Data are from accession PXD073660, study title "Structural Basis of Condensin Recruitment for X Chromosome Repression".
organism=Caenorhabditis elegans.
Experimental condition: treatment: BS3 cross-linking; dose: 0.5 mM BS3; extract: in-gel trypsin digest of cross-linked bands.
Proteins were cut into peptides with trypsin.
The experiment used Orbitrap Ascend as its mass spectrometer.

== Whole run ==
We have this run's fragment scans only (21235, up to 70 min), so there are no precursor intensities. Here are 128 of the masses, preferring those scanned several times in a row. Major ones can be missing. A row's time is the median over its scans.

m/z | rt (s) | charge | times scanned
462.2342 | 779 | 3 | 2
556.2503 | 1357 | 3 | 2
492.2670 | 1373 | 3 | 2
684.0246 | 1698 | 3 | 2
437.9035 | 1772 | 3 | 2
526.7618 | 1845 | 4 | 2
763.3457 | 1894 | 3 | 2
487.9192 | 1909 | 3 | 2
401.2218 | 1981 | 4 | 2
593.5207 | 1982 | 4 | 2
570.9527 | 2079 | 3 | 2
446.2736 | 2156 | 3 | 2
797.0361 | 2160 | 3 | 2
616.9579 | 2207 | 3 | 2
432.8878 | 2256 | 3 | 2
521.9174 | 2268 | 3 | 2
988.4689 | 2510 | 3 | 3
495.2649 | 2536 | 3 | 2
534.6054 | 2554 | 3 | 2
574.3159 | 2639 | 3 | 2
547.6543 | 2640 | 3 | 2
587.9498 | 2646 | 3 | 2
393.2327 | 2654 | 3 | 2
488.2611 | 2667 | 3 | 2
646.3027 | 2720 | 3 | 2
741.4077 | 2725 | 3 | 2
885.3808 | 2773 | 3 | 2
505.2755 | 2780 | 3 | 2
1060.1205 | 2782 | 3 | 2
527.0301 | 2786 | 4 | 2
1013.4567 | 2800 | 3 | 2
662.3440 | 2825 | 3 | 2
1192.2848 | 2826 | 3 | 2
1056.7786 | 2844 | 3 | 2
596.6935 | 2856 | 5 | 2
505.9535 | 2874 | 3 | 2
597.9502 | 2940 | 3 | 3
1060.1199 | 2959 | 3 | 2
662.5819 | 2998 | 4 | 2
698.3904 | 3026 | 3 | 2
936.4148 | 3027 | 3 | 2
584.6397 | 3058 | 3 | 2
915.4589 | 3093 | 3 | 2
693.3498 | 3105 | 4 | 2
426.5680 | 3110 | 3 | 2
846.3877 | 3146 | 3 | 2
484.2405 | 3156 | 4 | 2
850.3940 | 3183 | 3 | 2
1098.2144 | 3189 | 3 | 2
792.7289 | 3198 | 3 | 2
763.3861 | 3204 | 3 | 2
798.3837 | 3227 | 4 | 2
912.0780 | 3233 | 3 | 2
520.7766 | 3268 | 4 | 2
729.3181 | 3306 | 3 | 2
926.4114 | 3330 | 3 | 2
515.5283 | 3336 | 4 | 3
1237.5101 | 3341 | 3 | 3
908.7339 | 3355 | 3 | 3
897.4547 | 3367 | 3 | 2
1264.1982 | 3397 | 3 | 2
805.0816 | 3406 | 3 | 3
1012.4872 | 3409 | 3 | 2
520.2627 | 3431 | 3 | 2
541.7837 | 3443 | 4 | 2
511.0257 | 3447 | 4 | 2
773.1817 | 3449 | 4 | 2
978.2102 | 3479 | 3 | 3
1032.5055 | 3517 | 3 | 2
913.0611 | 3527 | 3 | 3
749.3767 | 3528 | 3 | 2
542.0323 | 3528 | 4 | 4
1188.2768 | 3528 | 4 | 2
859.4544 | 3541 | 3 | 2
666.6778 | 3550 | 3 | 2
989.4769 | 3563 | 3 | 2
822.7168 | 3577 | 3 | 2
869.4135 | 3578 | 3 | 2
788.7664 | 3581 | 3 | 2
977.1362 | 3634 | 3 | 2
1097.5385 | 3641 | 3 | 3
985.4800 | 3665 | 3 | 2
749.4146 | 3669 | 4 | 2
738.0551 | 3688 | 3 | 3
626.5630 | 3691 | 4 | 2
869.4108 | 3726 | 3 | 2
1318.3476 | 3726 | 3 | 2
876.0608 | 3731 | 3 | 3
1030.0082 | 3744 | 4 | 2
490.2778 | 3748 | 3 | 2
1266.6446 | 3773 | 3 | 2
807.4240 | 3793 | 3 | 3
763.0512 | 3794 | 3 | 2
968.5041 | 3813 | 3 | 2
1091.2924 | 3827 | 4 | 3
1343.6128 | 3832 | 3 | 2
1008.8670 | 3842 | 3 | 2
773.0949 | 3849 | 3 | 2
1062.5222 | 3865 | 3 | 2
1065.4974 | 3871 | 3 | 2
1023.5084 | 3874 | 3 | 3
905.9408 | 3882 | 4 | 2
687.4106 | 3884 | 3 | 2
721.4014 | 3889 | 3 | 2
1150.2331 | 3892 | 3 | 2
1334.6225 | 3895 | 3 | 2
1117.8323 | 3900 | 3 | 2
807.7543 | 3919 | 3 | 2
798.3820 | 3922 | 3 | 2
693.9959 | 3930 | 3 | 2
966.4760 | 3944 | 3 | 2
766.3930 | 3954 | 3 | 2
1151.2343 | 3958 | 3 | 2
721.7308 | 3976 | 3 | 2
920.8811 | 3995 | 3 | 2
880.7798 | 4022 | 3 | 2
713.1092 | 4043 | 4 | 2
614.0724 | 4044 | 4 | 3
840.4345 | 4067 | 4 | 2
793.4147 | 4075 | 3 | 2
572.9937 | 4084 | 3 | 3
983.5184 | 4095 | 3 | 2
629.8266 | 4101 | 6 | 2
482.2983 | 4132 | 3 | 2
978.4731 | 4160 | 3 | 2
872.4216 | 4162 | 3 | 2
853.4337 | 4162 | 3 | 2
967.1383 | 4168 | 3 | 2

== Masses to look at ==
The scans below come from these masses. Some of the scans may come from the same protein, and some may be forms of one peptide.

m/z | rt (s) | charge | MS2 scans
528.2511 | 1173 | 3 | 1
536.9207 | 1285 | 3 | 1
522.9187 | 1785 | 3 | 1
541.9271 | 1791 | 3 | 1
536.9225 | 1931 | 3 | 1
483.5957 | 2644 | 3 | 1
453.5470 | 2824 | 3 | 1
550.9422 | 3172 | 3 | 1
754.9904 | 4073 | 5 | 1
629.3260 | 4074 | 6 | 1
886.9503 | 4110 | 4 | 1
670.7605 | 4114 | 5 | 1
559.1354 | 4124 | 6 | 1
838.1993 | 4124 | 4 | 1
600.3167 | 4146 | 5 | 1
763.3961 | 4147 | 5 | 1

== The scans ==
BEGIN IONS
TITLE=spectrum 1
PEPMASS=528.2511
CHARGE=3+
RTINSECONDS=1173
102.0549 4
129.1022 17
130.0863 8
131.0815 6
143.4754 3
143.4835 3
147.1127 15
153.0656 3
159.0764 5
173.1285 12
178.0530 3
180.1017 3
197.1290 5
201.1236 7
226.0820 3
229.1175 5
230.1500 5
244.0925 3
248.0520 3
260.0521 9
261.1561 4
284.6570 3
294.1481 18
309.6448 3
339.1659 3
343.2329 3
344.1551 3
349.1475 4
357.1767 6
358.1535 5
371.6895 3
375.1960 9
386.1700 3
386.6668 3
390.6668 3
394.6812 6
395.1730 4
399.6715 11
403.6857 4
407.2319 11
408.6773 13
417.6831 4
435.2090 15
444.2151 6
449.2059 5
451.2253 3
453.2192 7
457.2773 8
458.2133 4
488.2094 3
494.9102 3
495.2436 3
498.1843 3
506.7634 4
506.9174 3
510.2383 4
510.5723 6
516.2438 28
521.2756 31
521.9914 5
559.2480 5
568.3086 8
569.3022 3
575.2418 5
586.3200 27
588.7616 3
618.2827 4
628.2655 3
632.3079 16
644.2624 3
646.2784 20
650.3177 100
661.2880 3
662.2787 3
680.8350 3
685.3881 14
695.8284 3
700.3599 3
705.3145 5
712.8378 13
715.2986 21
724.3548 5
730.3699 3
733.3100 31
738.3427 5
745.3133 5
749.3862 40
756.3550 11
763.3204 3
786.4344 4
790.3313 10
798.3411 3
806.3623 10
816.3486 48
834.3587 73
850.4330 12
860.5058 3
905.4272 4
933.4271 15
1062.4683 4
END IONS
Annotation:
- y1 +K, 147.1127
- y2 +M(ox), 294.1481
- y3 +L, 407.2319
- y4 +N, 521.2756
- y5 +E, 650.3177
- y6 +V, 749.3862
- y6^2, 375.1960
- y7 +T, 850.4330
- y12^2, 712.8378
- y13^2 +S, 756.3550
- b2 +AS, 159.0764
- b4 +ER, 444.2151
- b5 +D, 559.2480
- b6 +S, 646.2784
- b7 +S, 733.3100
- b8 +T, 834.3587
- b8^2, 417.6831
- b9 +V, 933.4271
- b10 +E, 1062.4683
- b11^2 +N, 588.7616
- y1-H2O, 129.1022
- y1-NH3, 130.0863
- y2-CH4SO, 230.1500
- y3-CH4SO, 343.2329
- y4-CH4SO, 457.2773
- y5-CH4SO, 586.3200
- y5-H2O, 632.3079
- y6-CH4SO, 685.3881
- y7-CH4SO, 786.4344
- y12-CH4SO^2, 680.8350
- y13-CH4SO^2, 724.3548
- b6-H2O, 628.2655
- b7-H2O, 715.2986
- b7-H2O^2, 358.1535
- b8-H2O, 816.3486
- b8-H2O^2, 408.6773
- b9-H2O^2, 458.2133
- a2, 131.0815
- a6, 618.2827
- a7, 705.3145
- a8, 806.3623
- a9, 905.4272
- precursor-CH4SO^3, 506.9174
- internal TV-CO, 173.1285
- internal TV, 201.1236
- internal EN-H2O, 226.0820
- internal VE, 229.1175
- internal EN, 244.0925
- internal ENL-H2O, 339.1659
- internal ENL, 357.1767
- internal SERD, 488.2094
- E immonium, 102.0549
Likeliest peptide: ASERDSSTVENLM(ox)K, 99%

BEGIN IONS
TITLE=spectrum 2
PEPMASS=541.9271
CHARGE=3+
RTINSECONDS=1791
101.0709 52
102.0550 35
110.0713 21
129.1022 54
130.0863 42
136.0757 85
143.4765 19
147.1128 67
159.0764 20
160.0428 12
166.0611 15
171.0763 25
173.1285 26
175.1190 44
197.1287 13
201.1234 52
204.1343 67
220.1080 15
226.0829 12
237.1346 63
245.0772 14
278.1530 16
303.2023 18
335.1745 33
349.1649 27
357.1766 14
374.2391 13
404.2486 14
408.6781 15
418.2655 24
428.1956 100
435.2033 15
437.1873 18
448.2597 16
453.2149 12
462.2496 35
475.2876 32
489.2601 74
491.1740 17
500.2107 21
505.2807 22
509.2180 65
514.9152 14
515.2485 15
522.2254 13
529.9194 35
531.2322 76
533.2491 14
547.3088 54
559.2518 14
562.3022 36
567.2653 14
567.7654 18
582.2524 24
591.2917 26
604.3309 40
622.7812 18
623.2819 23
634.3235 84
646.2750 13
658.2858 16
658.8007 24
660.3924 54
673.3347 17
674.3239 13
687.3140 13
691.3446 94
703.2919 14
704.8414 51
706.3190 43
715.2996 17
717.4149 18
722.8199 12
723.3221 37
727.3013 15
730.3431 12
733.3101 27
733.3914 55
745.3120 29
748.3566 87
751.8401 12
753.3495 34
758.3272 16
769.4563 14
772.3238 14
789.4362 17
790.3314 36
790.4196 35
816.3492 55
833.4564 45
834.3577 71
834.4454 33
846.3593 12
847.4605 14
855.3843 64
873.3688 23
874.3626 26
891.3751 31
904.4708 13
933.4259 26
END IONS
Relative to scan 1, the neutral mass is about 41.03 Da heavier. Shared peaks include scan 1's b2, b5, b6, b7, b8, b9 and y1. Shifted by that mass: scan 1's y2 to 335.1745, y3 to 448.2597, y4 to 562.3022, y5 to 691.3446, y6 to 790.4196.
Annotation:
- y1 +K, 147.1128
- y2 +M(cam), 335.1745
- y3 +L, 448.2597
- y4 +N, 562.3022
- y5 +E, 691.3446
- y6 +V, 790.4196
- b2 +AS, 159.0764
- b5 +ERD, 559.2518
- b6 +S, 646.2750
- b7 +S, 733.3101
- b8 +T, 834.3577
- b9 +V, 933.4259
- y1-H2O, 129.1022
- y1-NH3, 130.0863
- y5-H2O, 673.3347
- y5-NH3, 674.3239
- b7-H2O, 715.2996
- b8-H2O, 816.3492
- b8-H2O^2, 408.6781
- E immonium, 102.0550
Likeliest peptide: ASERDSSTVENLM(cam)K, 60% / ASERDSSTVE(cam)NLMK, 10%
Same sequence; the site is what is uncertain.

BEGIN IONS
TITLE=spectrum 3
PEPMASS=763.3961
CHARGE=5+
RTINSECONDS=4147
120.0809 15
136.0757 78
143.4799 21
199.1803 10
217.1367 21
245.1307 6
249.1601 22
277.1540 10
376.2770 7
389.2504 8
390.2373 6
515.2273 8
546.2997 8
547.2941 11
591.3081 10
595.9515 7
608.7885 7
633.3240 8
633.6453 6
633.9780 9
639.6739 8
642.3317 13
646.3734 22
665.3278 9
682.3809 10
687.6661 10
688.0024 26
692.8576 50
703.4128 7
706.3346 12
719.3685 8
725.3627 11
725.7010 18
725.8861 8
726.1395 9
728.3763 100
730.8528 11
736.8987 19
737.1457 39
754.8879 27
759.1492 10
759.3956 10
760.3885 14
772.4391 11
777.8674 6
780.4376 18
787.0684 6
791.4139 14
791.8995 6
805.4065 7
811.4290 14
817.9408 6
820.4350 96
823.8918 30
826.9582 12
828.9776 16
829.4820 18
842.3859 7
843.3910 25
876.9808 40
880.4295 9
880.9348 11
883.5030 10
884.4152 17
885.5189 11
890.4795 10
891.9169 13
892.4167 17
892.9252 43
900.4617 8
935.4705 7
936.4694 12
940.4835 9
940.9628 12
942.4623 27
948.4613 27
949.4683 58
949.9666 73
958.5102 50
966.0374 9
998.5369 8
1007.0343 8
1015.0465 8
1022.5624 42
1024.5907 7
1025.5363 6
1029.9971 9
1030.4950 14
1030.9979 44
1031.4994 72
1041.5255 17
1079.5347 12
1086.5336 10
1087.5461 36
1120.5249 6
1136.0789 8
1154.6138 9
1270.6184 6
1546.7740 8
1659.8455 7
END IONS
Annotation:
- y3 +KNK, 389.2504
- y5 +SD, 591.3081
- y6 +D, 706.3346
- y7 +V, 805.4065
- y8 +H, 942.4623
- y9 +V, 1041.5255
- y10 +L, 1154.6138
- y11^2 +E, 642.3317
- y12^2 +T, 692.8576
- y13^2 +A, 728.3763
- y15^2 +LA, 820.4350
- y15^3, 547.2941
- y16^2 +L, 876.9808
- y17^2 +Y, 958.5102
- y18^2 +I, 1015.0465
- y24^3, 890.4795
- b5, 515.2273
- b15^2, 843.3910
- b16^2 +V, 892.9252
- b17^2 +I, 949.4683
- b18^2 +Y, 1030.9979
- b18^3, 687.6661
- b19^2 +L, 1087.5461
- b19^3, 725.3627
- y13-H2O^2, 719.3685
- y14-H2O^2, 754.8879
- y15-H2O^2, 811.4290
- b16-NH3^2, 884.4152
- b17-NH3^2, 940.9628
- internal IY-CO, 249.1601
- internal IY, 277.1540
- internal IYL, 390.2373
- Y immonium, 136.0757
- b19^3 isotope, 725.7010
- b17^2 isotope, 949.9666
- b18^2 isotope, 1031.4994
Likeliest peptide: (+26)-AM(ox)NGVTEKDRPSVEEVIYLLAATELVHVDSDKNK, 75%

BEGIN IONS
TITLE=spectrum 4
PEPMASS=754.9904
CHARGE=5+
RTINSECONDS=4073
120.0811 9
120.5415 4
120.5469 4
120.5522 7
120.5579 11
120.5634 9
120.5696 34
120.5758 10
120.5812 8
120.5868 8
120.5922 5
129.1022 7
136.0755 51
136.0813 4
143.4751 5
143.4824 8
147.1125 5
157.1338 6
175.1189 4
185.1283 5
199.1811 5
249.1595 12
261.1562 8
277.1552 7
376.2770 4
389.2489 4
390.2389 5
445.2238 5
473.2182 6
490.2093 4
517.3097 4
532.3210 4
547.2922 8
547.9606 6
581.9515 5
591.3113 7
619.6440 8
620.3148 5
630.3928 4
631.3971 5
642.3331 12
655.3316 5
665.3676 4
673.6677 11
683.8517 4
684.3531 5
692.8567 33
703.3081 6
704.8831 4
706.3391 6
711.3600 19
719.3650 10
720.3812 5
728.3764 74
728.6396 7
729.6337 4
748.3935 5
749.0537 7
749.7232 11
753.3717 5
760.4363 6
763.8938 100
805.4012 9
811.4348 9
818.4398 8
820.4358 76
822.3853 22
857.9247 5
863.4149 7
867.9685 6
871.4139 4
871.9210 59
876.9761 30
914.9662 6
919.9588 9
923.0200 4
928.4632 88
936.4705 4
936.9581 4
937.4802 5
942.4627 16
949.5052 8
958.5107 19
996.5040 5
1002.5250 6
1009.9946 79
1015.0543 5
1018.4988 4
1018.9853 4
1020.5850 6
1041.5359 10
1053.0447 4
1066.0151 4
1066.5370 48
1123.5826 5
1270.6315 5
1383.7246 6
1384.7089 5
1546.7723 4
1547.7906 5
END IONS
Annotation:
- y1 +K, 147.1125
- y2 +N, 261.1562
- y3 +K, 389.2489
- y5 +SD, 591.3113
- y6 +D, 706.3391
- y7 +V, 805.4012
- y8 +H, 942.4627
- y9 +V, 1041.5359
- y11^2 +EL, 642.3331
- y12 +T, 1384.7089
- y12^2, 692.8567
- y13^2 +A, 728.3764
- y14^2 +A, 763.8938
- y15^2 +L, 820.4358
- y15^3, 547.2922
- y16^2 +L, 876.9761
- y17^2 +Y, 958.5107
- y18^2 +I, 1015.0543
- b5, 473.2182
- b7 +TE, 703.3081
- b15^2, 822.3853
- b16^2 +V, 871.9210
- b17^2 +I, 928.4632
- b18^2 +Y, 1009.9946
- b18^3, 673.6677
- b19^2 +L, 1066.5370
- b19^3, 711.3600
- b20^3 +L, 749.0537
- y1-H2O, 129.1022
- y12-H2O^2, 683.8517
- y13-H2O^2, 719.3650
- y15-H2O^2, 811.4348
- y16-H2O^2, 867.9685
- y17-H2O^2, 949.5052
- b16-NH3^2, 863.4149
- b17-NH3^2, 919.9588
- a5, 445.2238
- internal LA-CO, 157.1338
- internal LA, 185.1283
- internal IY-CO, 249.1595
- internal IY, 277.1552
- internal IYL, 390.2389
- Y immonium, 136.0755
- y12-H2O^2 isotope, 684.3531
Likeliest peptide: AMNGVTEKDRPSVEEVIYLLAATELVHVDSDKNK, 99%

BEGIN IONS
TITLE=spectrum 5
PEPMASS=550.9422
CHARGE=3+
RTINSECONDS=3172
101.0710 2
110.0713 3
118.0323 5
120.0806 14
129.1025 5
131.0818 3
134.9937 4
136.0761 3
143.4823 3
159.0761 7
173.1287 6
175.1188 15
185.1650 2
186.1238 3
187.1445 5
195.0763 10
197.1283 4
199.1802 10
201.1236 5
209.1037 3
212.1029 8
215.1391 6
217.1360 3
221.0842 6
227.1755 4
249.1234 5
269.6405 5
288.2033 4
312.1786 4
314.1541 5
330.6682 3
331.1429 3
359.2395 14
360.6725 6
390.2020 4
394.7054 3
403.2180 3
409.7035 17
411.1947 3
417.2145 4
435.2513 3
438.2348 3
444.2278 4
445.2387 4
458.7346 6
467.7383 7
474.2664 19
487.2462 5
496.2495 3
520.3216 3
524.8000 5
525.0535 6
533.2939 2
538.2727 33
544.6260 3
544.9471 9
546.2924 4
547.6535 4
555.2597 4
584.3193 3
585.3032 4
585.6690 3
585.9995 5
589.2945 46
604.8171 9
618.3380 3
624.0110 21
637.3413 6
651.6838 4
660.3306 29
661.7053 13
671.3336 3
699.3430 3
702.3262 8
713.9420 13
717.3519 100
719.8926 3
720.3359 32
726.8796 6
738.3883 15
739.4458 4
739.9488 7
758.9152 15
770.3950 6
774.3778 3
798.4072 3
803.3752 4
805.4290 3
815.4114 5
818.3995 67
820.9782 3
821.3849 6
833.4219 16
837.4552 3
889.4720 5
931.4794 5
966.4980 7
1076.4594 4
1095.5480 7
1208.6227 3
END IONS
Annotation:
- y1 +R, 175.1188
- y2 +I, 288.2033
- y3 +A, 359.2395
- y4 +D, 474.2664
- y5 +D, 589.2945
- y6 +A, 660.3306
- y6^2, 330.6682
- y7 +G, 717.3519
- y8 +T, 818.3995
- y8^2, 409.7035
- y9 +I, 931.4794
- b2 +(ac)-C(cam)K, 331.1429
- b3 +L, 444.2278
- b5 +FE, 720.3359
- b5^2, 360.6725
- b6 +I, 833.4219
- b6^2, 417.2145
- b7^2 +T, 467.7383
- b8^2 +G, 496.2495
- y7-H2O, 699.3430
- b5-H2O, 702.3262
- b6-H2O, 815.4114
- b7-H2O^2, 458.7346
- b8-H2O^2, 487.2462
- a6, 805.4290
- internal TG-CO, 131.0818
- internal TG, 159.0761
- internal IT-CO, 187.1445
- internal IT-H2O, 197.1283
- internal IT, 215.1391
- internal LFE, 390.2020
- F immonium, 120.0806
Likeliest peptide: (ac)-C(cam)KLFEITGADDAIR, 85%

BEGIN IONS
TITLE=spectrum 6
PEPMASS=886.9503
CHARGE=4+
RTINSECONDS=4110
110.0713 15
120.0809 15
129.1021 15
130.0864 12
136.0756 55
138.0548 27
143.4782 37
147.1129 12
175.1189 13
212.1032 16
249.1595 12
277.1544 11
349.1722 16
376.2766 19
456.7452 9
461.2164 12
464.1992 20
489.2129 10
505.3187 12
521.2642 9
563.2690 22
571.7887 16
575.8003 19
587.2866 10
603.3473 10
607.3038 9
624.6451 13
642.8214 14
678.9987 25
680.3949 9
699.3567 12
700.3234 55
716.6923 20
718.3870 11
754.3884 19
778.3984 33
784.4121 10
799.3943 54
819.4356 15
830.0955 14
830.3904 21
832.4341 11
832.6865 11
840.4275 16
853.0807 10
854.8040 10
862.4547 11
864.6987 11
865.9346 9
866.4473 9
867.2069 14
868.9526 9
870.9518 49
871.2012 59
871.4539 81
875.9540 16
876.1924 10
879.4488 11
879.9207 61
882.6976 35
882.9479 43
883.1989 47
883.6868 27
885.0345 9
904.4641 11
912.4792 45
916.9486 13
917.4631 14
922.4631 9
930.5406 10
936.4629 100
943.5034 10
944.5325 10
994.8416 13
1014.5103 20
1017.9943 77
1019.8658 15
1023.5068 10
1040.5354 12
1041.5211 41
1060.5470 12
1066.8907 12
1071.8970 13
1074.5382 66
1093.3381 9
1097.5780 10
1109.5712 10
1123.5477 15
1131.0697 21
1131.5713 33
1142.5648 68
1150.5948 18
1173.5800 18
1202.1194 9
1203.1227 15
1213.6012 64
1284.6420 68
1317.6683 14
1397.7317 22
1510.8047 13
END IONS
Annotation:
- y1 +K, 147.1129
- y3 +SD, 349.1722
- y4 +D, 464.1992
- y5 +V, 563.2690
- y6 +H, 700.3234
- y7 +V, 799.3943
- y8 +L, 912.4792
- y8^2, 456.7452
- y9 +E, 1041.5211
- y9^2, 521.2642
- y10 +T, 1142.5648
- y10^2, 571.7887
- y11 +A, 1213.6012
- y11^2, 607.3038
- y12 +A, 1284.6420
- y12^2, 642.8214
- y13 +L, 1397.7317
- y14 +L, 1510.8047
- y30^3, 1109.5712
- y30^4, 832.4341
- b5, 489.2129
- b15^2, 830.3904
- b16^2 +V, 879.9207
- b17^2 +I, 936.4629
- b17^3, 624.6451
- b18^2 +Y, 1017.9943
- b18^3, 678.9987
- b19^2 +L, 1074.5382
- b19^3, 716.6923
- b20^2 +L, 1131.0697
- b20^3, 754.3884
- b22^2 +AA, 1202.1194
- b27^3, 994.8416
- y1-H2O, 129.1021
- y1-NH3, 130.0864
- y9-H2O, 1023.5068
- a5, 461.2164
- precursor-CH4SO^4, 870.9518
- precursor-NH3^4, 882.6976
- internal IY-CO, 249.1595
- internal IY, 277.1544
- H immonium, 110.0713
- Y immonium, 136.0756
- y30^4 isotope, 832.6865
- precursor-CH4SO^4 isotope, 871.2012
- precursor-CH4SO^4 2nd isotope, 871.4539
- precursor-NH3^4 isotope, 882.9479
- precursor-NH3^4 2nd isotope, 883.1989
- b20^2 isotope, 1131.5713
Likeliest peptide: AM(ox)NGVTEKDRPSVEEVIYLLAATELVHVDSDK, 99%

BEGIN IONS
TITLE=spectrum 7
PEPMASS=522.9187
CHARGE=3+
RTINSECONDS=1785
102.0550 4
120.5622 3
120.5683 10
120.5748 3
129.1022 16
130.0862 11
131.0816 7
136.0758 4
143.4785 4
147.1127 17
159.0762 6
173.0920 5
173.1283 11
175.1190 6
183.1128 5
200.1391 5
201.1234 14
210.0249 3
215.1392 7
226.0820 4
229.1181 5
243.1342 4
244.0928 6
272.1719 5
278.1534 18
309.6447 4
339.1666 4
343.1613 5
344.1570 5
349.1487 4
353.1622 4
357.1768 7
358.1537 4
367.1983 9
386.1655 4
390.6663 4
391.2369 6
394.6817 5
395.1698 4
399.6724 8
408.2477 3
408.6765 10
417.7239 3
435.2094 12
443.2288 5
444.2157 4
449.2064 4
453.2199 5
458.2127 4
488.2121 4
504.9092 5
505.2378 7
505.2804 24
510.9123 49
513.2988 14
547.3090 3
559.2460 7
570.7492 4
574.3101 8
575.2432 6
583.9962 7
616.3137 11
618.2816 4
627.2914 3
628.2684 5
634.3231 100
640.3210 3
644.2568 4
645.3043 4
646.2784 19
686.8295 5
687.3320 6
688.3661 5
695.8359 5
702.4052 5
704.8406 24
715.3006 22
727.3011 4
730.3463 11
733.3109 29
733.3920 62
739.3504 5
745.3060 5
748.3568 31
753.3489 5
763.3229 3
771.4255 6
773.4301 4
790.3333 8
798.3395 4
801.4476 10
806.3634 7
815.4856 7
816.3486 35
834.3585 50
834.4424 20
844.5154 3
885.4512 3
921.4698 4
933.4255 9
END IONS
Against scan 1, the neutral mass is about 16.00 Da lighter. The peaks in common include that scan's b2, b4, b5, b6, b7, b8, b9 and y1. Moved by the same mass: scan 1's y2 to 278.1534, y3 to 391.2369, y4 to 505.2804, y5 to 634.3231, y6 to 733.3920.
Annotation:
- y1 +K, 147.1127
- y2 +M, 278.1534
- y3 +L, 391.2369
- y4 +N, 505.2804
- y5 +E, 634.3231
- y6 +V, 733.3920
- y6^2, 367.1983
- y7 +T, 834.4424
- y7^2, 417.7239
- y8 +S, 921.4698
- y11^2 +RDS, 640.3210
- y12^2 +E, 704.8406
- y13^2 +S, 748.3568
- b2 +AS, 159.0762
- b4 +ER, 444.2157
- b5 +D, 559.2460
- b6 +S, 646.2784
- b7 +S, 733.3109
- b8 +T, 834.3585
- b9 +V, 933.4255
- b12^2 +ENL, 645.3043
- y1-H2O, 129.1022
- y1-NH3, 130.0862
- y5-H2O, 616.3137
- y12-H2O^2, 695.8359
- y13-H2O^2, 739.3504
- b6-H2O, 628.2684
- b7-H2O, 715.3006
- b7-H2O^2, 358.1537
- b8-H2O, 816.3486
- b8-H2O^2, 408.6765
- b9-H2O^2, 458.2127
- a2, 131.0816
- a6, 618.2816
- a8, 806.3634
- internal TV-CO, 173.1283
- internal TV-H2O, 183.1128
- internal TV, 201.1234
- internal EN-H2O, 226.0820
- internal VE, 229.1181
- internal EN, 244.0928
- internal ENL-H2O, 339.1666
- internal VEN, 343.1613
- internal ENL, 357.1768
- internal SERD, 488.2121
- E immonium, 102.0550
Likeliest peptide: ASERDSSTVENLMK, 99%

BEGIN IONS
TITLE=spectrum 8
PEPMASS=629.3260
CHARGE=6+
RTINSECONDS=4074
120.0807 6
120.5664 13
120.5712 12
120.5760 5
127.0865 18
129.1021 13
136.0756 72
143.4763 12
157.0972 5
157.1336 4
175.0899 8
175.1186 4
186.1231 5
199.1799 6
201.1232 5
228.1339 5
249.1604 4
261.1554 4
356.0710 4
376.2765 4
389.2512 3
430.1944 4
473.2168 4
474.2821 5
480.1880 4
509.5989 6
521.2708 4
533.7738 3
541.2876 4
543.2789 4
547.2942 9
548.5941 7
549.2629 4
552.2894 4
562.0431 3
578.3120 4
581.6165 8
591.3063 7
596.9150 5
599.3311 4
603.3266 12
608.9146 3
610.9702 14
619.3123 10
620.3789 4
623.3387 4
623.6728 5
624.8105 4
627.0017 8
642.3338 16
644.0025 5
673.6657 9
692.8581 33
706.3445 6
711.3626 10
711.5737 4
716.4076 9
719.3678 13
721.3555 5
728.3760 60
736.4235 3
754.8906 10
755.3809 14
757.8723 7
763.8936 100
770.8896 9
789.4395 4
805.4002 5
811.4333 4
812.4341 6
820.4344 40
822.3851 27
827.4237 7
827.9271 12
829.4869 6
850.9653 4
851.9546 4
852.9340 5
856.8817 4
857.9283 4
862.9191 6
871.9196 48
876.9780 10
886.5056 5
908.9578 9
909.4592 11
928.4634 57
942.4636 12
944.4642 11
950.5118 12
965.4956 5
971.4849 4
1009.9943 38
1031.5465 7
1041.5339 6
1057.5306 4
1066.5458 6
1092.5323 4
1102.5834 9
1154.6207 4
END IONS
Same neutral mass as scan 4, at another charge and at about the same time. Recurring here: scan 4's y9, y11^2, y12^2, y13^2, y14^2, y15^2, y15^3 and y16^2.
Annotation:
- y2 +NK, 261.1554
- y3 +K, 389.2512
- y5 +SD, 591.3063
- y6 +D, 706.3445
- y7 +V, 805.4002
- y8 +H, 942.4636
- y9 +V, 1041.5339
- y9^2, 521.2708
- y10 +L, 1154.6207
- y11^2 +E, 642.3338
- y12^2 +T, 692.8581
- y13^2 +A, 728.3760
- y14^2 +A, 763.8936
- y14^3, 509.5989
- y15^2 +L, 820.4344
- y15^3, 547.2942
- y16^2 +L, 876.9780
- b5, 473.2168
- b14^2, 757.8723
- b15^2 +E, 822.3851
- b15^3, 548.5941
- b16^2 +V, 871.9196
- b16^3, 581.6165
- b17^2 +I, 928.4634
- b17^3, 619.3123
- b18^2 +Y, 1009.9943
- b18^3, 673.6657
- b19^2 +L, 1066.5458
- b19^3, 711.3626
- y1-H2O, 129.1021
- y13-H2O^2, 719.3678
- y14-H2O^2, 754.8906
- y14-NH3^2, 755.3809
- y15-H2O^2, 811.4333
- b16-H2O^2, 862.9191
- b19-H2O^2, 1057.5306
- a2, 175.0899
- internal GV, 157.0972
- internal VT, 201.1232
- Y immonium, 136.0756
Likeliest peptide: AMNGVTEKDRPSVEEVIYLLAATELVHVDSDKNK, 99%

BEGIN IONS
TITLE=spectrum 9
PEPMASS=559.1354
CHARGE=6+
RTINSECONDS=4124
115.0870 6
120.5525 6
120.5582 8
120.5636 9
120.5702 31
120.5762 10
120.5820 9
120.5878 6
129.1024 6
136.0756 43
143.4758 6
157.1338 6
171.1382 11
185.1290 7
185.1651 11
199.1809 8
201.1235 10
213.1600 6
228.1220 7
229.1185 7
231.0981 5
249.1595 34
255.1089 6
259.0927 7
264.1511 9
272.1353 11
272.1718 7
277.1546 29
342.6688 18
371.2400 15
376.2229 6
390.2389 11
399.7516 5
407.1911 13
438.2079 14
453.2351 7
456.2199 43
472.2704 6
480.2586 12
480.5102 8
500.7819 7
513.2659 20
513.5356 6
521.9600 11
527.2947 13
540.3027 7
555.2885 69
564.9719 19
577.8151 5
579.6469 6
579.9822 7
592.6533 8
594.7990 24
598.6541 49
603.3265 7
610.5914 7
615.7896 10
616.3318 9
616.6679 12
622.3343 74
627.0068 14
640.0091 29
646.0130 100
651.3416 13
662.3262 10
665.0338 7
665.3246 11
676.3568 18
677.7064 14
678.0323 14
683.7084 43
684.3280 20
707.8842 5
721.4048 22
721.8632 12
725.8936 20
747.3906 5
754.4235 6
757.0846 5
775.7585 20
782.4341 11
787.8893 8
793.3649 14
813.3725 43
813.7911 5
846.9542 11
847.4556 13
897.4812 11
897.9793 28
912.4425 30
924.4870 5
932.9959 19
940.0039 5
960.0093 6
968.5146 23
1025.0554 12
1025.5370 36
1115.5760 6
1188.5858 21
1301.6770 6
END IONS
Annotation:
- y2 +PR, 272.1718
- y3 +V, 371.2400
- y6^2 +KNK(cam), 399.7516
- y8^2 +SD, 500.7819
- y9 +D, 1115.5760
- y11^2 +HV, 676.3568
- y12^2 +V, 725.8936
- y13^2 +L, 782.4341
- y13^3, 521.9600
- y14^2 +E, 846.9542
- y14^3, 564.9719
- y15^2 +T, 897.4812
- y15^3, 598.6541
- y16^2 +A, 932.9959
- y16^3, 622.3343
- y17^2 +A, 968.5146
- y17^3, 646.0130
- y18^2 +L, 1025.0554
- y18^3, 683.7084
- y19^3 +L, 721.4048
- y20^3 +Y, 775.7585
- b2 +DR, 272.1353
- b4 +PS, 456.2199
- b5 +V, 555.2885
- b6 +E, 684.3280
- b6^2, 342.6688
- b7 +E, 813.3725
- b7^2, 407.1911
- b8 +V, 912.4425
- b9 +I, 1025.5370
- b9^2, 513.2659
- b10 +Y, 1188.5858
- b10^2, 594.7990
- b11 +L, 1301.6770
- b11^2, 651.3416
- b12^2 +L, 707.8842
- y16-NH3^2, 924.4870
- y17-NH3^2, 960.0093
- b2-NH3, 255.1089
- b4-H2O, 438.2079
- a5, 527.2947
- internal LA-CO, 157.1338
- internal LA, 185.1290
- internal VI-CO, 185.1651
- internal VE-CO, 201.1235
- internal VI, 213.1600
- internal VE, 229.1185
- internal TE, 231.0981
- internal IY-CO, 249.1595
- internal EE, 259.0927
- internal IY, 277.1546
- internal VIY, 376.2229
- internal IYL, 390.2389
- Y immonium, 136.0756
- y14^2 isotope, 847.4556
Likeliest peptide: DRPSVEEVIYLLAATELVHVDSDKNK(cam)VPR, 35% / DRPSVEEVIYLLAATELVHVDSDK(cam)NKVPR, 35%
Same sequence; the site is what is uncertain.

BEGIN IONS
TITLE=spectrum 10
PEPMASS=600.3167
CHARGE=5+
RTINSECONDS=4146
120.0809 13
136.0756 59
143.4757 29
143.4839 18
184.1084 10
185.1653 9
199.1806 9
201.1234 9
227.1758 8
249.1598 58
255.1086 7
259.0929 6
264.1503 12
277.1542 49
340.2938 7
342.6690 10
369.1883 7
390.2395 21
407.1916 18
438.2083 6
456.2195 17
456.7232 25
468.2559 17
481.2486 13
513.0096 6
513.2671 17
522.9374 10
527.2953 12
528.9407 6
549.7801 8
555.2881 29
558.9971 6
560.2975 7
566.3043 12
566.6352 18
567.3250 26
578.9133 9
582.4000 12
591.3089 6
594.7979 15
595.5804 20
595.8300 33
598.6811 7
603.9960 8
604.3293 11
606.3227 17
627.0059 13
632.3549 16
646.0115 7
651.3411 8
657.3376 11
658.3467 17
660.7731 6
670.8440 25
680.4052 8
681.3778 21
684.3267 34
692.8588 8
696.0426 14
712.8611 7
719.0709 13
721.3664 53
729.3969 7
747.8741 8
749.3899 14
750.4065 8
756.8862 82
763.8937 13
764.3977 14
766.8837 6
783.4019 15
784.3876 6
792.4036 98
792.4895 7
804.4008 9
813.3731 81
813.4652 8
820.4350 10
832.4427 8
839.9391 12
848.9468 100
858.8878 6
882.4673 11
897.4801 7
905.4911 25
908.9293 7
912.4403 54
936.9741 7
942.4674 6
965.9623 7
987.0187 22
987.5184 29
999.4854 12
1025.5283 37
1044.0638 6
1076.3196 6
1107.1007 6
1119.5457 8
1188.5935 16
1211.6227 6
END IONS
Annotation:
- y5, 591.3089
- y8 +H(cam)VD, 999.4854
- y9^2 +V, 549.7801
- y10^2 +L, 606.3227
- y11^2 +E, 670.8440
- y12^2 +T, 721.3664
- y12^3, 481.2486
- y13^2 +A, 756.8862
- y14^2 +A, 792.4036
- y15^2 +L, 848.9468
- y15^3, 566.3043
- y16^2 +L, 905.4911
- y16^3, 603.9960
- y17^2 +Y, 987.0187
- y17^3, 658.3467
- y18^3 +I, 696.0426
- b3 +DRP, 369.1883
- b4 +S, 456.2195
- b5 +V, 555.2881
- b6 +E, 684.3267
- b6^2, 342.6690
- b7 +E, 813.3731
- b7^2, 407.1916
- b8 +V, 912.4403
- b8^2, 456.7232
- b9 +I, 1025.5283
- b9^2, 513.2671
- b10 +Y, 1188.5935
- b10^2, 594.7979
- b11^2 +L, 651.3411
- y12-NH3^2, 712.8611
- y13-H2O^2, 747.8741
- y14-H2O^2, 783.4019
- y15-H2O^2, 839.9391
- b2-NH3, 255.1086
- b4-H2O, 438.2083
- b15-H2O^2, 820.4350
- a5, 527.2953
- internal LL-CO, 199.1806
- internal LL, 227.1758
- internal IY-CO, 249.1598
- internal EE, 259.0929
- internal IY, 277.1542
- internal IYL, 390.2395
- Y immonium, 136.0756
- y15^3 isotope, 566.6352
- y16^3 isotope, 604.3293
- y17^2 isotope, 987.5184
Likeliest peptide: DRPSVEEVIYLLAATELVH(cam)VDSDKNK, 50% / DRPSVEEVIYLLAATELVHVD(cam)SDKNK, 20%
Same sequence; the site is what is uncertain.

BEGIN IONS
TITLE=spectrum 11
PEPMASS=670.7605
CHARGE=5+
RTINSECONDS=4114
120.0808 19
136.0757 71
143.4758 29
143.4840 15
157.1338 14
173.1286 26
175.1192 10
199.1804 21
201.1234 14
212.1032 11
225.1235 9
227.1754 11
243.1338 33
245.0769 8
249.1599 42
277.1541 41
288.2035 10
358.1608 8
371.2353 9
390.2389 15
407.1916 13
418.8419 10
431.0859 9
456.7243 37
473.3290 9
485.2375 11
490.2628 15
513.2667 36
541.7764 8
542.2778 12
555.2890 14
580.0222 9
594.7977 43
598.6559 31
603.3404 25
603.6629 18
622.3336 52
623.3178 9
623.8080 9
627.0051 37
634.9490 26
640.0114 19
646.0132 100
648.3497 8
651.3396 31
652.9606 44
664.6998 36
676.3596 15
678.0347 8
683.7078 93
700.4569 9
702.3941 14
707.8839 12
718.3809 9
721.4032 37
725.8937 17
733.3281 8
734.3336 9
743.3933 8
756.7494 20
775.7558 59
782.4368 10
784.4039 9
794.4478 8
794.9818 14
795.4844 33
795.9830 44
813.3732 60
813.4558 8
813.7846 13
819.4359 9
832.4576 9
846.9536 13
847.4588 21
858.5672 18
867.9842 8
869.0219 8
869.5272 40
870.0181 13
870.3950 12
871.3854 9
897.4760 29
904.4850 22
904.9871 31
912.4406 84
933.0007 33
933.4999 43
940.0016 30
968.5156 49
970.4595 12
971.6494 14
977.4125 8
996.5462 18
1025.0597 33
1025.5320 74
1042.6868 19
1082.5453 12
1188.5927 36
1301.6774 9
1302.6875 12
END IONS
Annotation:
- y1 +R, 175.1192
- y3 +VP, 371.2353
- y11^2, 676.3596
- y12^2 +V, 725.8937
- y13^2 +L, 782.4368
- y14^2 +E, 846.9536
- y15^2 +T, 897.4760
- y15^3, 598.6559
- y16^2 +A, 933.0007
- y16^3, 622.3336
- y17^2 +A, 968.5156
- y17^3, 646.0132
- y18^2 +L, 1025.0597
- y18^3, 683.7078
- y19^3 +L, 721.4032
- y20^3 +Y, 775.7558
- y21^3 +I, 813.4558
- b5, 555.2890
- b7 +EE, 813.3732
- b7^2, 407.1916
- b8 +V, 912.4406
- b8^2, 456.7243
- b9 +I, 1025.5320
- b9^2, 513.2667
- b10 +Y, 1188.5927
- b10^2, 594.7977
- b11 +L, 1301.6774
- b11^2, 651.3396
- b12^2 +L, 707.8839
- b13^2 +A, 743.3933
- internal LL-CO, 199.1804
- internal EL-H2O, 225.1235
- internal LL, 227.1754
- internal EL, 243.1338
- internal IY-CO, 249.1599
- internal IY, 277.1541
- internal VEE, 358.1608
- internal IYL, 390.2389
- Y immonium, 136.0757
- y21^3 isotope, 813.7846
- y14^2 isotope, 847.4588
- y16^2 isotope, 933.4999
- b11 isotope, 1302.6875
Likeliest peptide: DRPSVEEVIYLLAATELVHVDSDKNK(cam)VPR, 20% / DRPSVEEVIYLLAATELVHVDSDK(cam)NKVPR, 20% / DRPSVEEVIYLLAATELVH(cam)VDSDKNKVPR, 20% / DRPSVEEVIYLLAATELVHVD(cam)SDKNKVPR, 5%
Same sequence; the site is what is uncertain.

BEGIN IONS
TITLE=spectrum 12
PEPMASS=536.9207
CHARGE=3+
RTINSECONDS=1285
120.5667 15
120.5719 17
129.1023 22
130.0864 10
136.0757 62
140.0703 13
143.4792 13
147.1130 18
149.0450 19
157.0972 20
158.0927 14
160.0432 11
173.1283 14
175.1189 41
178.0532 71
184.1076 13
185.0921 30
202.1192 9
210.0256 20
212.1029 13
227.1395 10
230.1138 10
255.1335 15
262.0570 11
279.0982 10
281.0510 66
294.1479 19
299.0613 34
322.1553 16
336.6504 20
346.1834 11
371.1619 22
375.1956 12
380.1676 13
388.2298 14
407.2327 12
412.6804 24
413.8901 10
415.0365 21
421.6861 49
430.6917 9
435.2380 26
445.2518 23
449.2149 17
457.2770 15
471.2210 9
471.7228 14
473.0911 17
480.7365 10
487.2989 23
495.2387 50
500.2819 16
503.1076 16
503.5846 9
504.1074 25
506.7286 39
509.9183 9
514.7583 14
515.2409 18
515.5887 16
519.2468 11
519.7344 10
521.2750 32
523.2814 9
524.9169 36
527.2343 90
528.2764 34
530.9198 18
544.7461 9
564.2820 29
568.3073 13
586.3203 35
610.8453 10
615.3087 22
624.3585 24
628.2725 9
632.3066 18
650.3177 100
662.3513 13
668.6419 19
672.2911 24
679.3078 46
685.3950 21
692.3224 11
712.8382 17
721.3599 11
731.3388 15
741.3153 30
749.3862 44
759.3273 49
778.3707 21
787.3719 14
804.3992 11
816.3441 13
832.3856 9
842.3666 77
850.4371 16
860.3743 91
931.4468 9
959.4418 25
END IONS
Against scan 1, this peptide measures about 26.01 Da heavier. The peaks in common include scan 1's y2, y3, y4, y5, y6, y6^2, y7 and y12^2. Moved by the same mass, divided by the ion's charge: scan 1's b6 to 672.2911, b7 to 759.3273, b8 to 860.3743, b8^2 to 430.6917, b9 to 959.4418.
Annotation:
- y1 +K, 147.1130
- y2 +M(ox), 294.1479
- y3 +L, 407.2327
- y4 +N, 521.2750
- y5 +E, 650.3177
- y6 +V, 749.3862
- y6^2, 375.1956
- y7 +T, 850.4371
- y12^2, 712.8382
- b2 +(+26)-AS, 185.0921
- b6, 672.2911
- b6^2, 336.6504
- b7 +S, 759.3273
- b7^2, 380.1676
- b8 +T, 860.3743
- b8^2, 430.6917
- b9 +V, 959.4418
- b10^2 +E, 544.7461
- y1-H2O, 129.1023
- y1-NH3, 130.0864
- y4-CH4SO, 457.2770
- y5-CH4SO, 586.3203
- y5-H2O, 632.3066
- b7-H2O, 741.3153
- b7-H2O^2, 371.1619
- b8-H2O, 842.3666
- b8-H2O^2, 421.6861
- b9-H2O^2, 471.2210
- a2, 157.0972
- a9, 931.4468
- precursor-CH4SO^3, 515.5887
- precursor-H2O^3, 530.9198
Likeliest peptide: (+26)-ASERDSSTVENLM(ox)K, 70%

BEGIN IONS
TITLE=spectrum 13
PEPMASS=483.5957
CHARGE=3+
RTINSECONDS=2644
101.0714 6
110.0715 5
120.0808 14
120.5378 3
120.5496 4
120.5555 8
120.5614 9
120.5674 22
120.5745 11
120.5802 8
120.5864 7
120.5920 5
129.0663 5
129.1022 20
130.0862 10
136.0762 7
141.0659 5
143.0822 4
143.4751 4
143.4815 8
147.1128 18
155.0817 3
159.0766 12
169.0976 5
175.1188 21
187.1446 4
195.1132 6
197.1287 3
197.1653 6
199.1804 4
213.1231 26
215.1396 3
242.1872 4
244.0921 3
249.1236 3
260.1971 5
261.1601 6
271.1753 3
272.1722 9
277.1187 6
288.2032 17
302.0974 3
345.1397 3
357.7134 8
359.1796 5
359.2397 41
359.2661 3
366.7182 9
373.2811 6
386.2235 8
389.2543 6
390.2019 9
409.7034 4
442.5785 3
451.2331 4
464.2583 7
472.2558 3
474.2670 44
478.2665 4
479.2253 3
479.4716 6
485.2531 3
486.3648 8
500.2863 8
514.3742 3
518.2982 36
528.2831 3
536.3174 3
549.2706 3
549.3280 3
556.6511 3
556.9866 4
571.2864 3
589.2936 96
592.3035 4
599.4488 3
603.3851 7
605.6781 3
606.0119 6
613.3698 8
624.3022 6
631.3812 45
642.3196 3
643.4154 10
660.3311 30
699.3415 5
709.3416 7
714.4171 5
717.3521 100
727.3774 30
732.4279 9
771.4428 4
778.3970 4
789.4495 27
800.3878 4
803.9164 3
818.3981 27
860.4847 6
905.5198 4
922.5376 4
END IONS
Against scan 5, the neutral mass is about 202.04 Da lighter. The peaks in common include scan 5's y2, y3, y4, y5, y6, y7, y8 and y8^2. Moved by the same mass, divided by the ion's charge: scan 5's b3 to 242.1872 (b2 here), b5 to 518.2982 (b4 here), b6 to 631.3812 (b5 here), b7^2 to 366.7182 (b6^2 here).
Annotation:
- y1 +R, 175.1188
- y2 +I, 288.2032
- y3 +A, 359.2397
- y4 +D, 474.2670
- y5 +D, 589.2936
- y6 +A, 660.3311
- y7 +G, 717.3521
- y7^2, 359.1796
- y8 +T, 818.3981
- y8^2, 409.7034
- b2 +KL, 242.1872
- b3 +F, 389.2543
- b4 +E, 518.2982
- b5 +I, 631.3812
- b6 +T, 732.4279
- b6^2, 366.7182
- b7 +G, 789.4495
- b8 +A, 860.4847
- y2-NH3, 271.1753
- y5-H2O, 571.2864
- y6-H2O, 642.3196
- y7-H2O, 699.3415
- y8-H2O, 800.3878
- b4-H2O, 500.2863
- b5-H2O, 613.3698
- b6-H2O, 714.4171
- b6-H2O^2, 357.7134
- b7-H2O, 771.4428
- b7-H2O^2, 386.2235
- a5, 603.3851
- internal GA-CO, 101.0714
- internal GA, 129.0663
- internal TG-H2O, 141.0659
- internal TG, 159.0766
- internal IT-CO, 187.1446
- internal IT-H2O, 197.1287
- internal IT, 215.1396
- internal GAD, 244.0921
- internal FE-CO, 249.1236
- internal LF, 261.1601
- internal FE, 277.1187
- internal ADD, 302.0974
- internal TGAD, 345.1397
- internal LFE, 390.2019
- F immonium, 120.0808
Likeliest peptide: KLFEITGADDAIR, 99%

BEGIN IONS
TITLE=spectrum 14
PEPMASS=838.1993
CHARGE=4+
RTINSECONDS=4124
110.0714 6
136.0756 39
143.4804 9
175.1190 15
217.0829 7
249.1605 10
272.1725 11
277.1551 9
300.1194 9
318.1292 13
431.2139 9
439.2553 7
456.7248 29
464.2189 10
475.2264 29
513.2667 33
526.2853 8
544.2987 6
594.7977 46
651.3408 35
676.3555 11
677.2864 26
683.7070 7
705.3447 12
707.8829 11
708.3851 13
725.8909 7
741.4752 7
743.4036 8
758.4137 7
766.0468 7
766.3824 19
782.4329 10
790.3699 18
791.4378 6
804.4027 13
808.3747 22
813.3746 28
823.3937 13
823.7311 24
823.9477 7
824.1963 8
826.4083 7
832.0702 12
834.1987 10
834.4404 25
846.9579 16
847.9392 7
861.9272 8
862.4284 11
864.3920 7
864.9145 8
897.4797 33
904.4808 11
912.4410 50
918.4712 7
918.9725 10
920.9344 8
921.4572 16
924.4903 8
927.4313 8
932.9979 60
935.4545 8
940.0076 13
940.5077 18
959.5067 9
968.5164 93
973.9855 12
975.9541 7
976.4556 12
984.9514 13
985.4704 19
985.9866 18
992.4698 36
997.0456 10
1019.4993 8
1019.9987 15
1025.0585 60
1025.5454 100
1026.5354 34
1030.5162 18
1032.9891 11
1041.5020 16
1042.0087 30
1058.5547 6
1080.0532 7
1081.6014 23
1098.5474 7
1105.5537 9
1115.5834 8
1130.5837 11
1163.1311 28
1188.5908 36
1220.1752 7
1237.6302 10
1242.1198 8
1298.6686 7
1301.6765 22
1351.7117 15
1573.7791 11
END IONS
Annotation:
- y1 +R, 175.1190
- y2 +P, 272.1725
- y6, 741.4752
- y9 +D(cam)SD, 1115.5834
- y11 +HV, 1351.7117
- y11^2, 676.3555
- y12^2 +V, 725.8909
- y13^2 +L, 782.4329
- y14^2 +E, 846.9579
- y15^2 +T, 897.4797
- y16^2 +A, 932.9979
- y17^2 +A, 968.5164
- y18^2 +L, 1025.0585
- y18^3, 683.7070
- y19^2 +L, 1081.6014
- y20^2 +Y, 1163.1311
- b7, 813.3746
- b8 +V, 912.4410
- b8^2, 456.7248
- b9^2 +I, 513.2667
- b10 +Y, 1188.5908
- b10^2, 594.7977
- b11 +L, 1301.6765
- b11^2, 651.3408
- b12^2 +L, 707.8829
- b13^2 +A, 743.4036
- y9-NH3, 1098.5474
- y16-NH3^2, 924.4903
- y17-H2O^2, 959.5067
- internal IY-CO, 249.1605
- internal IY, 277.1551
- H immonium, 110.0714
- Y immonium, 136.0756
- b12^2 isotope, 708.3851
Likeliest peptide: DRPSVEEVIYLLAATELVHVD(cam)SDKNKVPR, 20% / DRPSVEEVIYLLAATELVHVDSD(cam)KNKVPR, 20% / DRPSVEEVIYLLAATELVH(cam)VDSDKNKVPR, 20%
Same sequence; the site is what is uncertain.

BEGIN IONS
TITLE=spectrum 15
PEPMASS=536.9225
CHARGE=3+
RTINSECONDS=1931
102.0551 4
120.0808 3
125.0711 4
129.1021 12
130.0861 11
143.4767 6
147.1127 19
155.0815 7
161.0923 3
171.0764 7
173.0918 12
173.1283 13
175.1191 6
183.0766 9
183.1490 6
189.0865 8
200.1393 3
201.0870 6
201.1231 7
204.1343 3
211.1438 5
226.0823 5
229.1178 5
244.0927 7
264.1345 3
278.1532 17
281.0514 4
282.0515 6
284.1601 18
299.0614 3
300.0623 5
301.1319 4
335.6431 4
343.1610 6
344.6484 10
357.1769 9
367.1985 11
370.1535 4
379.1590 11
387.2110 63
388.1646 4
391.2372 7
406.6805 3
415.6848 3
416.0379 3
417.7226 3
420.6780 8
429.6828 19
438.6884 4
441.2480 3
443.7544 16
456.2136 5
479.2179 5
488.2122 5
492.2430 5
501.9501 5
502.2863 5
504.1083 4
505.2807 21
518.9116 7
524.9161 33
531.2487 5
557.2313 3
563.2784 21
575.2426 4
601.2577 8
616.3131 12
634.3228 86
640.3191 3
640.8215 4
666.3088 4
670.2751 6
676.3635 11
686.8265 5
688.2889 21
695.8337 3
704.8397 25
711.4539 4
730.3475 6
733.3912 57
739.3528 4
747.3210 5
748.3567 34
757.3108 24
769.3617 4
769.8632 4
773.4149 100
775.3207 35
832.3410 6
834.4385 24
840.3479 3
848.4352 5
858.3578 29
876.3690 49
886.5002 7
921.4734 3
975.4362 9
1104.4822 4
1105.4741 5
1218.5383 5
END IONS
Against scan 7, this peptide measures about 42.01 Da heavier. Shared peaks include scan 7's y6, y6^2, y7, y7^2, y8, y11^2, y12^2 and y13^2. Shifted by that mass: that scan's b2 to 201.0870, b5 to 601.2577, b6 to 688.2889, b7 to 775.3207, b8 to 876.3690.
Annotation:
- y1 +K, 147.1127
- y2 +M, 278.1532
- y3 +L, 391.2372
- y4 +N, 505.2807
- y5 +E, 634.3228
- y6 +V, 733.3912
- y6^2, 367.1985
- y7 +T, 834.4385
- y7^2, 417.7226
- y8 +S, 921.4734
- y11^2 +RDS, 640.3191
- y12^2 +E, 704.8397
- y13^2 +S, 748.3567
- b2 +(ac)-AS, 201.0870
- b5 +ERD, 601.2577
- b5^2, 301.1319
- b6 +S, 688.2889
- b6^2, 344.6484
- b7 +S, 775.3207
- b7^2, 388.1646
- b8 +T, 876.3690
- b8^2, 438.6884
- b9 +V, 975.4362
- b10 +E, 1104.4822
- b12^2 +NL, 666.3088
- y1-H2O, 129.1021
- y1-NH3, 130.0861
- y5-H2O, 616.3131
- y12-H2O^2, 695.8337
- y13-H2O^2, 739.3528
- b2-H2O, 183.0766
- b6-H2O, 670.2751
- b6-H2O^2, 335.6431
- b7-H2O, 757.3108
- b7-H2O^2, 379.1590
- b8-H2O, 858.3578
- b8-H2O^2, 429.6828
- b9-H2O^2, 479.2179
- a2, 173.0918
- precursor-NH3^3, 531.2487
- internal ST-CO, 161.0923
- internal ST-H2O, 171.0764
- internal TV-CO, 173.1283
- internal ST, 189.0865
- internal TV, 201.1231
- internal EN-H2O, 226.0823
- internal VE, 229.1178
- internal EN, 244.0927
- internal VEN, 343.1610
- internal ENL, 357.1769
- internal SERD, 488.2122
- E immonium, 102.0551
- y11^2 isotope, 640.8215
Likeliest peptide: (ac)-ASERDSSTVENLMK, 80%

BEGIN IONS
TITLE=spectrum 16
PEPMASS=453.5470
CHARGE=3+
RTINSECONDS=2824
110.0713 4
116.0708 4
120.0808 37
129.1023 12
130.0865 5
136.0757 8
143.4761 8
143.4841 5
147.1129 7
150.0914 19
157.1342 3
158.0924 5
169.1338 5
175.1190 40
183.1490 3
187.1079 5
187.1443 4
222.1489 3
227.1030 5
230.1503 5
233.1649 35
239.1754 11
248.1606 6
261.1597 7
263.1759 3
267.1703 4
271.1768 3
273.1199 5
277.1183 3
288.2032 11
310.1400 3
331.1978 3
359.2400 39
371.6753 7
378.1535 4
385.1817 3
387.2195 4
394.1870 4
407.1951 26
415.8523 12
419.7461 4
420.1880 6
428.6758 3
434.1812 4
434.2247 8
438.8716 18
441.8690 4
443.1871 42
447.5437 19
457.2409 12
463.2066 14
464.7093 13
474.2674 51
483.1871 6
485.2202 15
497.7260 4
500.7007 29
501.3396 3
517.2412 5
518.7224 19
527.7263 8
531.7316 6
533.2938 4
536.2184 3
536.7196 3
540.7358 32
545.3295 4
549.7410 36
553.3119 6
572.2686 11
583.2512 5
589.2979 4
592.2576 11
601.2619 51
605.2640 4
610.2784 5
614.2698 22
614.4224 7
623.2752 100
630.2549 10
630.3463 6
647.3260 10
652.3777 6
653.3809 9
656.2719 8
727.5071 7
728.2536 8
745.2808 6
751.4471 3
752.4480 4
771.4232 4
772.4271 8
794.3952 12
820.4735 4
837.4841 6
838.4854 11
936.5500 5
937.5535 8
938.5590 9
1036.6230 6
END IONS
Relative to scan 13, this peptide measures about 90.15 Da lighter. Shared peaks include scan 13's y1, y2, y3 and y4.
Annotation:
- y1 +R, 175.1190
- y2 +I, 288.2032
- y3 +A, 359.2400
- y4 +D, 474.2674
- y7^2 +GAD(ca), 378.1535
- y8^2 +T, 428.6758
- y9^2 +I, 485.2202
- y10^2 +E, 549.7410
- y11^2 +F, 623.2752
- y11^3, 415.8523
- b2 +LF, 261.1597
- y1-NH3, 158.0924
- y2-NH3, 271.1768
- y4-NH3, 457.2409
- y10-H2O^2, 540.7358
- y11-H2O^2, 614.2698
- a2, 233.1649
- precursor-H2O^3, 447.5437
- internal FE, 277.1183
- F immonium, 120.0808
Likeliest peptide: LFEITGADDAIR with a calcium ion in place of two protons (+37.947 Da); the site is not settled, 90%

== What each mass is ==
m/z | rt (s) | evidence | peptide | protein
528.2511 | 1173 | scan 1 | ASERDSSTVENLM(ox)K | dpy-28
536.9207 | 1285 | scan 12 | (+26)-ASERDSSTVENLM(ox)K (uncertain) | dpy-28, if the peptide is right
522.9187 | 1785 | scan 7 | ASERDSSTVENLMK | dpy-28
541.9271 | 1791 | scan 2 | ASERDSSTVENLM(cam)K (uncertain) | dpy-28, if the peptide is right
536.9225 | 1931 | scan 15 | (ac)-ASERDSSTVENLMK (uncertain) | dpy-28, if the peptide is right
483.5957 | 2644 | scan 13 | KLFEITGADDAIR | dpy-28
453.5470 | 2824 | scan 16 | LFEITGADDAIR plus a calcium ion in place of two protons (+37.947 Da), site not determined | dpy-28
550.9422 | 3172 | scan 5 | (ac)-C(cam)KLFEITGADDAIR | dpy-28
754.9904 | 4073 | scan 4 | AMNGVTEKDRPSVEEVIYLLAATELVHVDSDKNK | dpy-28
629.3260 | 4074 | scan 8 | AMNGVTEKDRPSVEEVIYLLAATELVHVDSDKNK | dpy-28
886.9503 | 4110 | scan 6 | AM(ox)NGVTEKDRPSVEEVIYLLAATELVHVDSDK | dpy-28
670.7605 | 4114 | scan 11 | DRPSVEEVIYLLAATELVHVDSDKNK(cam)VPR (only a guess) | dpy-28, if the peptide is right
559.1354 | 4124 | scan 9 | DRPSVEEVIYLLAATELVHVDSDKNK(cam)VPR (only a guess) | dpy-28, if the peptide is right
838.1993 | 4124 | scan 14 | DRPSVEEVIYLLAATELVHVD(cam)SDKNKVPR (only a guess) | dpy-28, if the peptide is right
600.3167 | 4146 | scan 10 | DRPSVEEVIYLLAATELVH(cam)VDSDKNK (only a guess) | dpy-28, if the peptide is right
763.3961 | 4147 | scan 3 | (+26)-AM(ox)NGVTEKDRPSVEEVIYLLAATELVHVDSDKNK (uncertain) | dpy-28, if the peptide is right

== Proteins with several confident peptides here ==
- Scans 1, 4, 5, 6, 7, 8, 13 and 16: 6 peptides of Condensin complex subunit 1 (dpy-28, Q9U2M1). These scans cover residues 726-739 and 774-821 of its 1499 residues. Scans 2, 3, 9, 10, 11, 12, 14 and 15 may belong here too.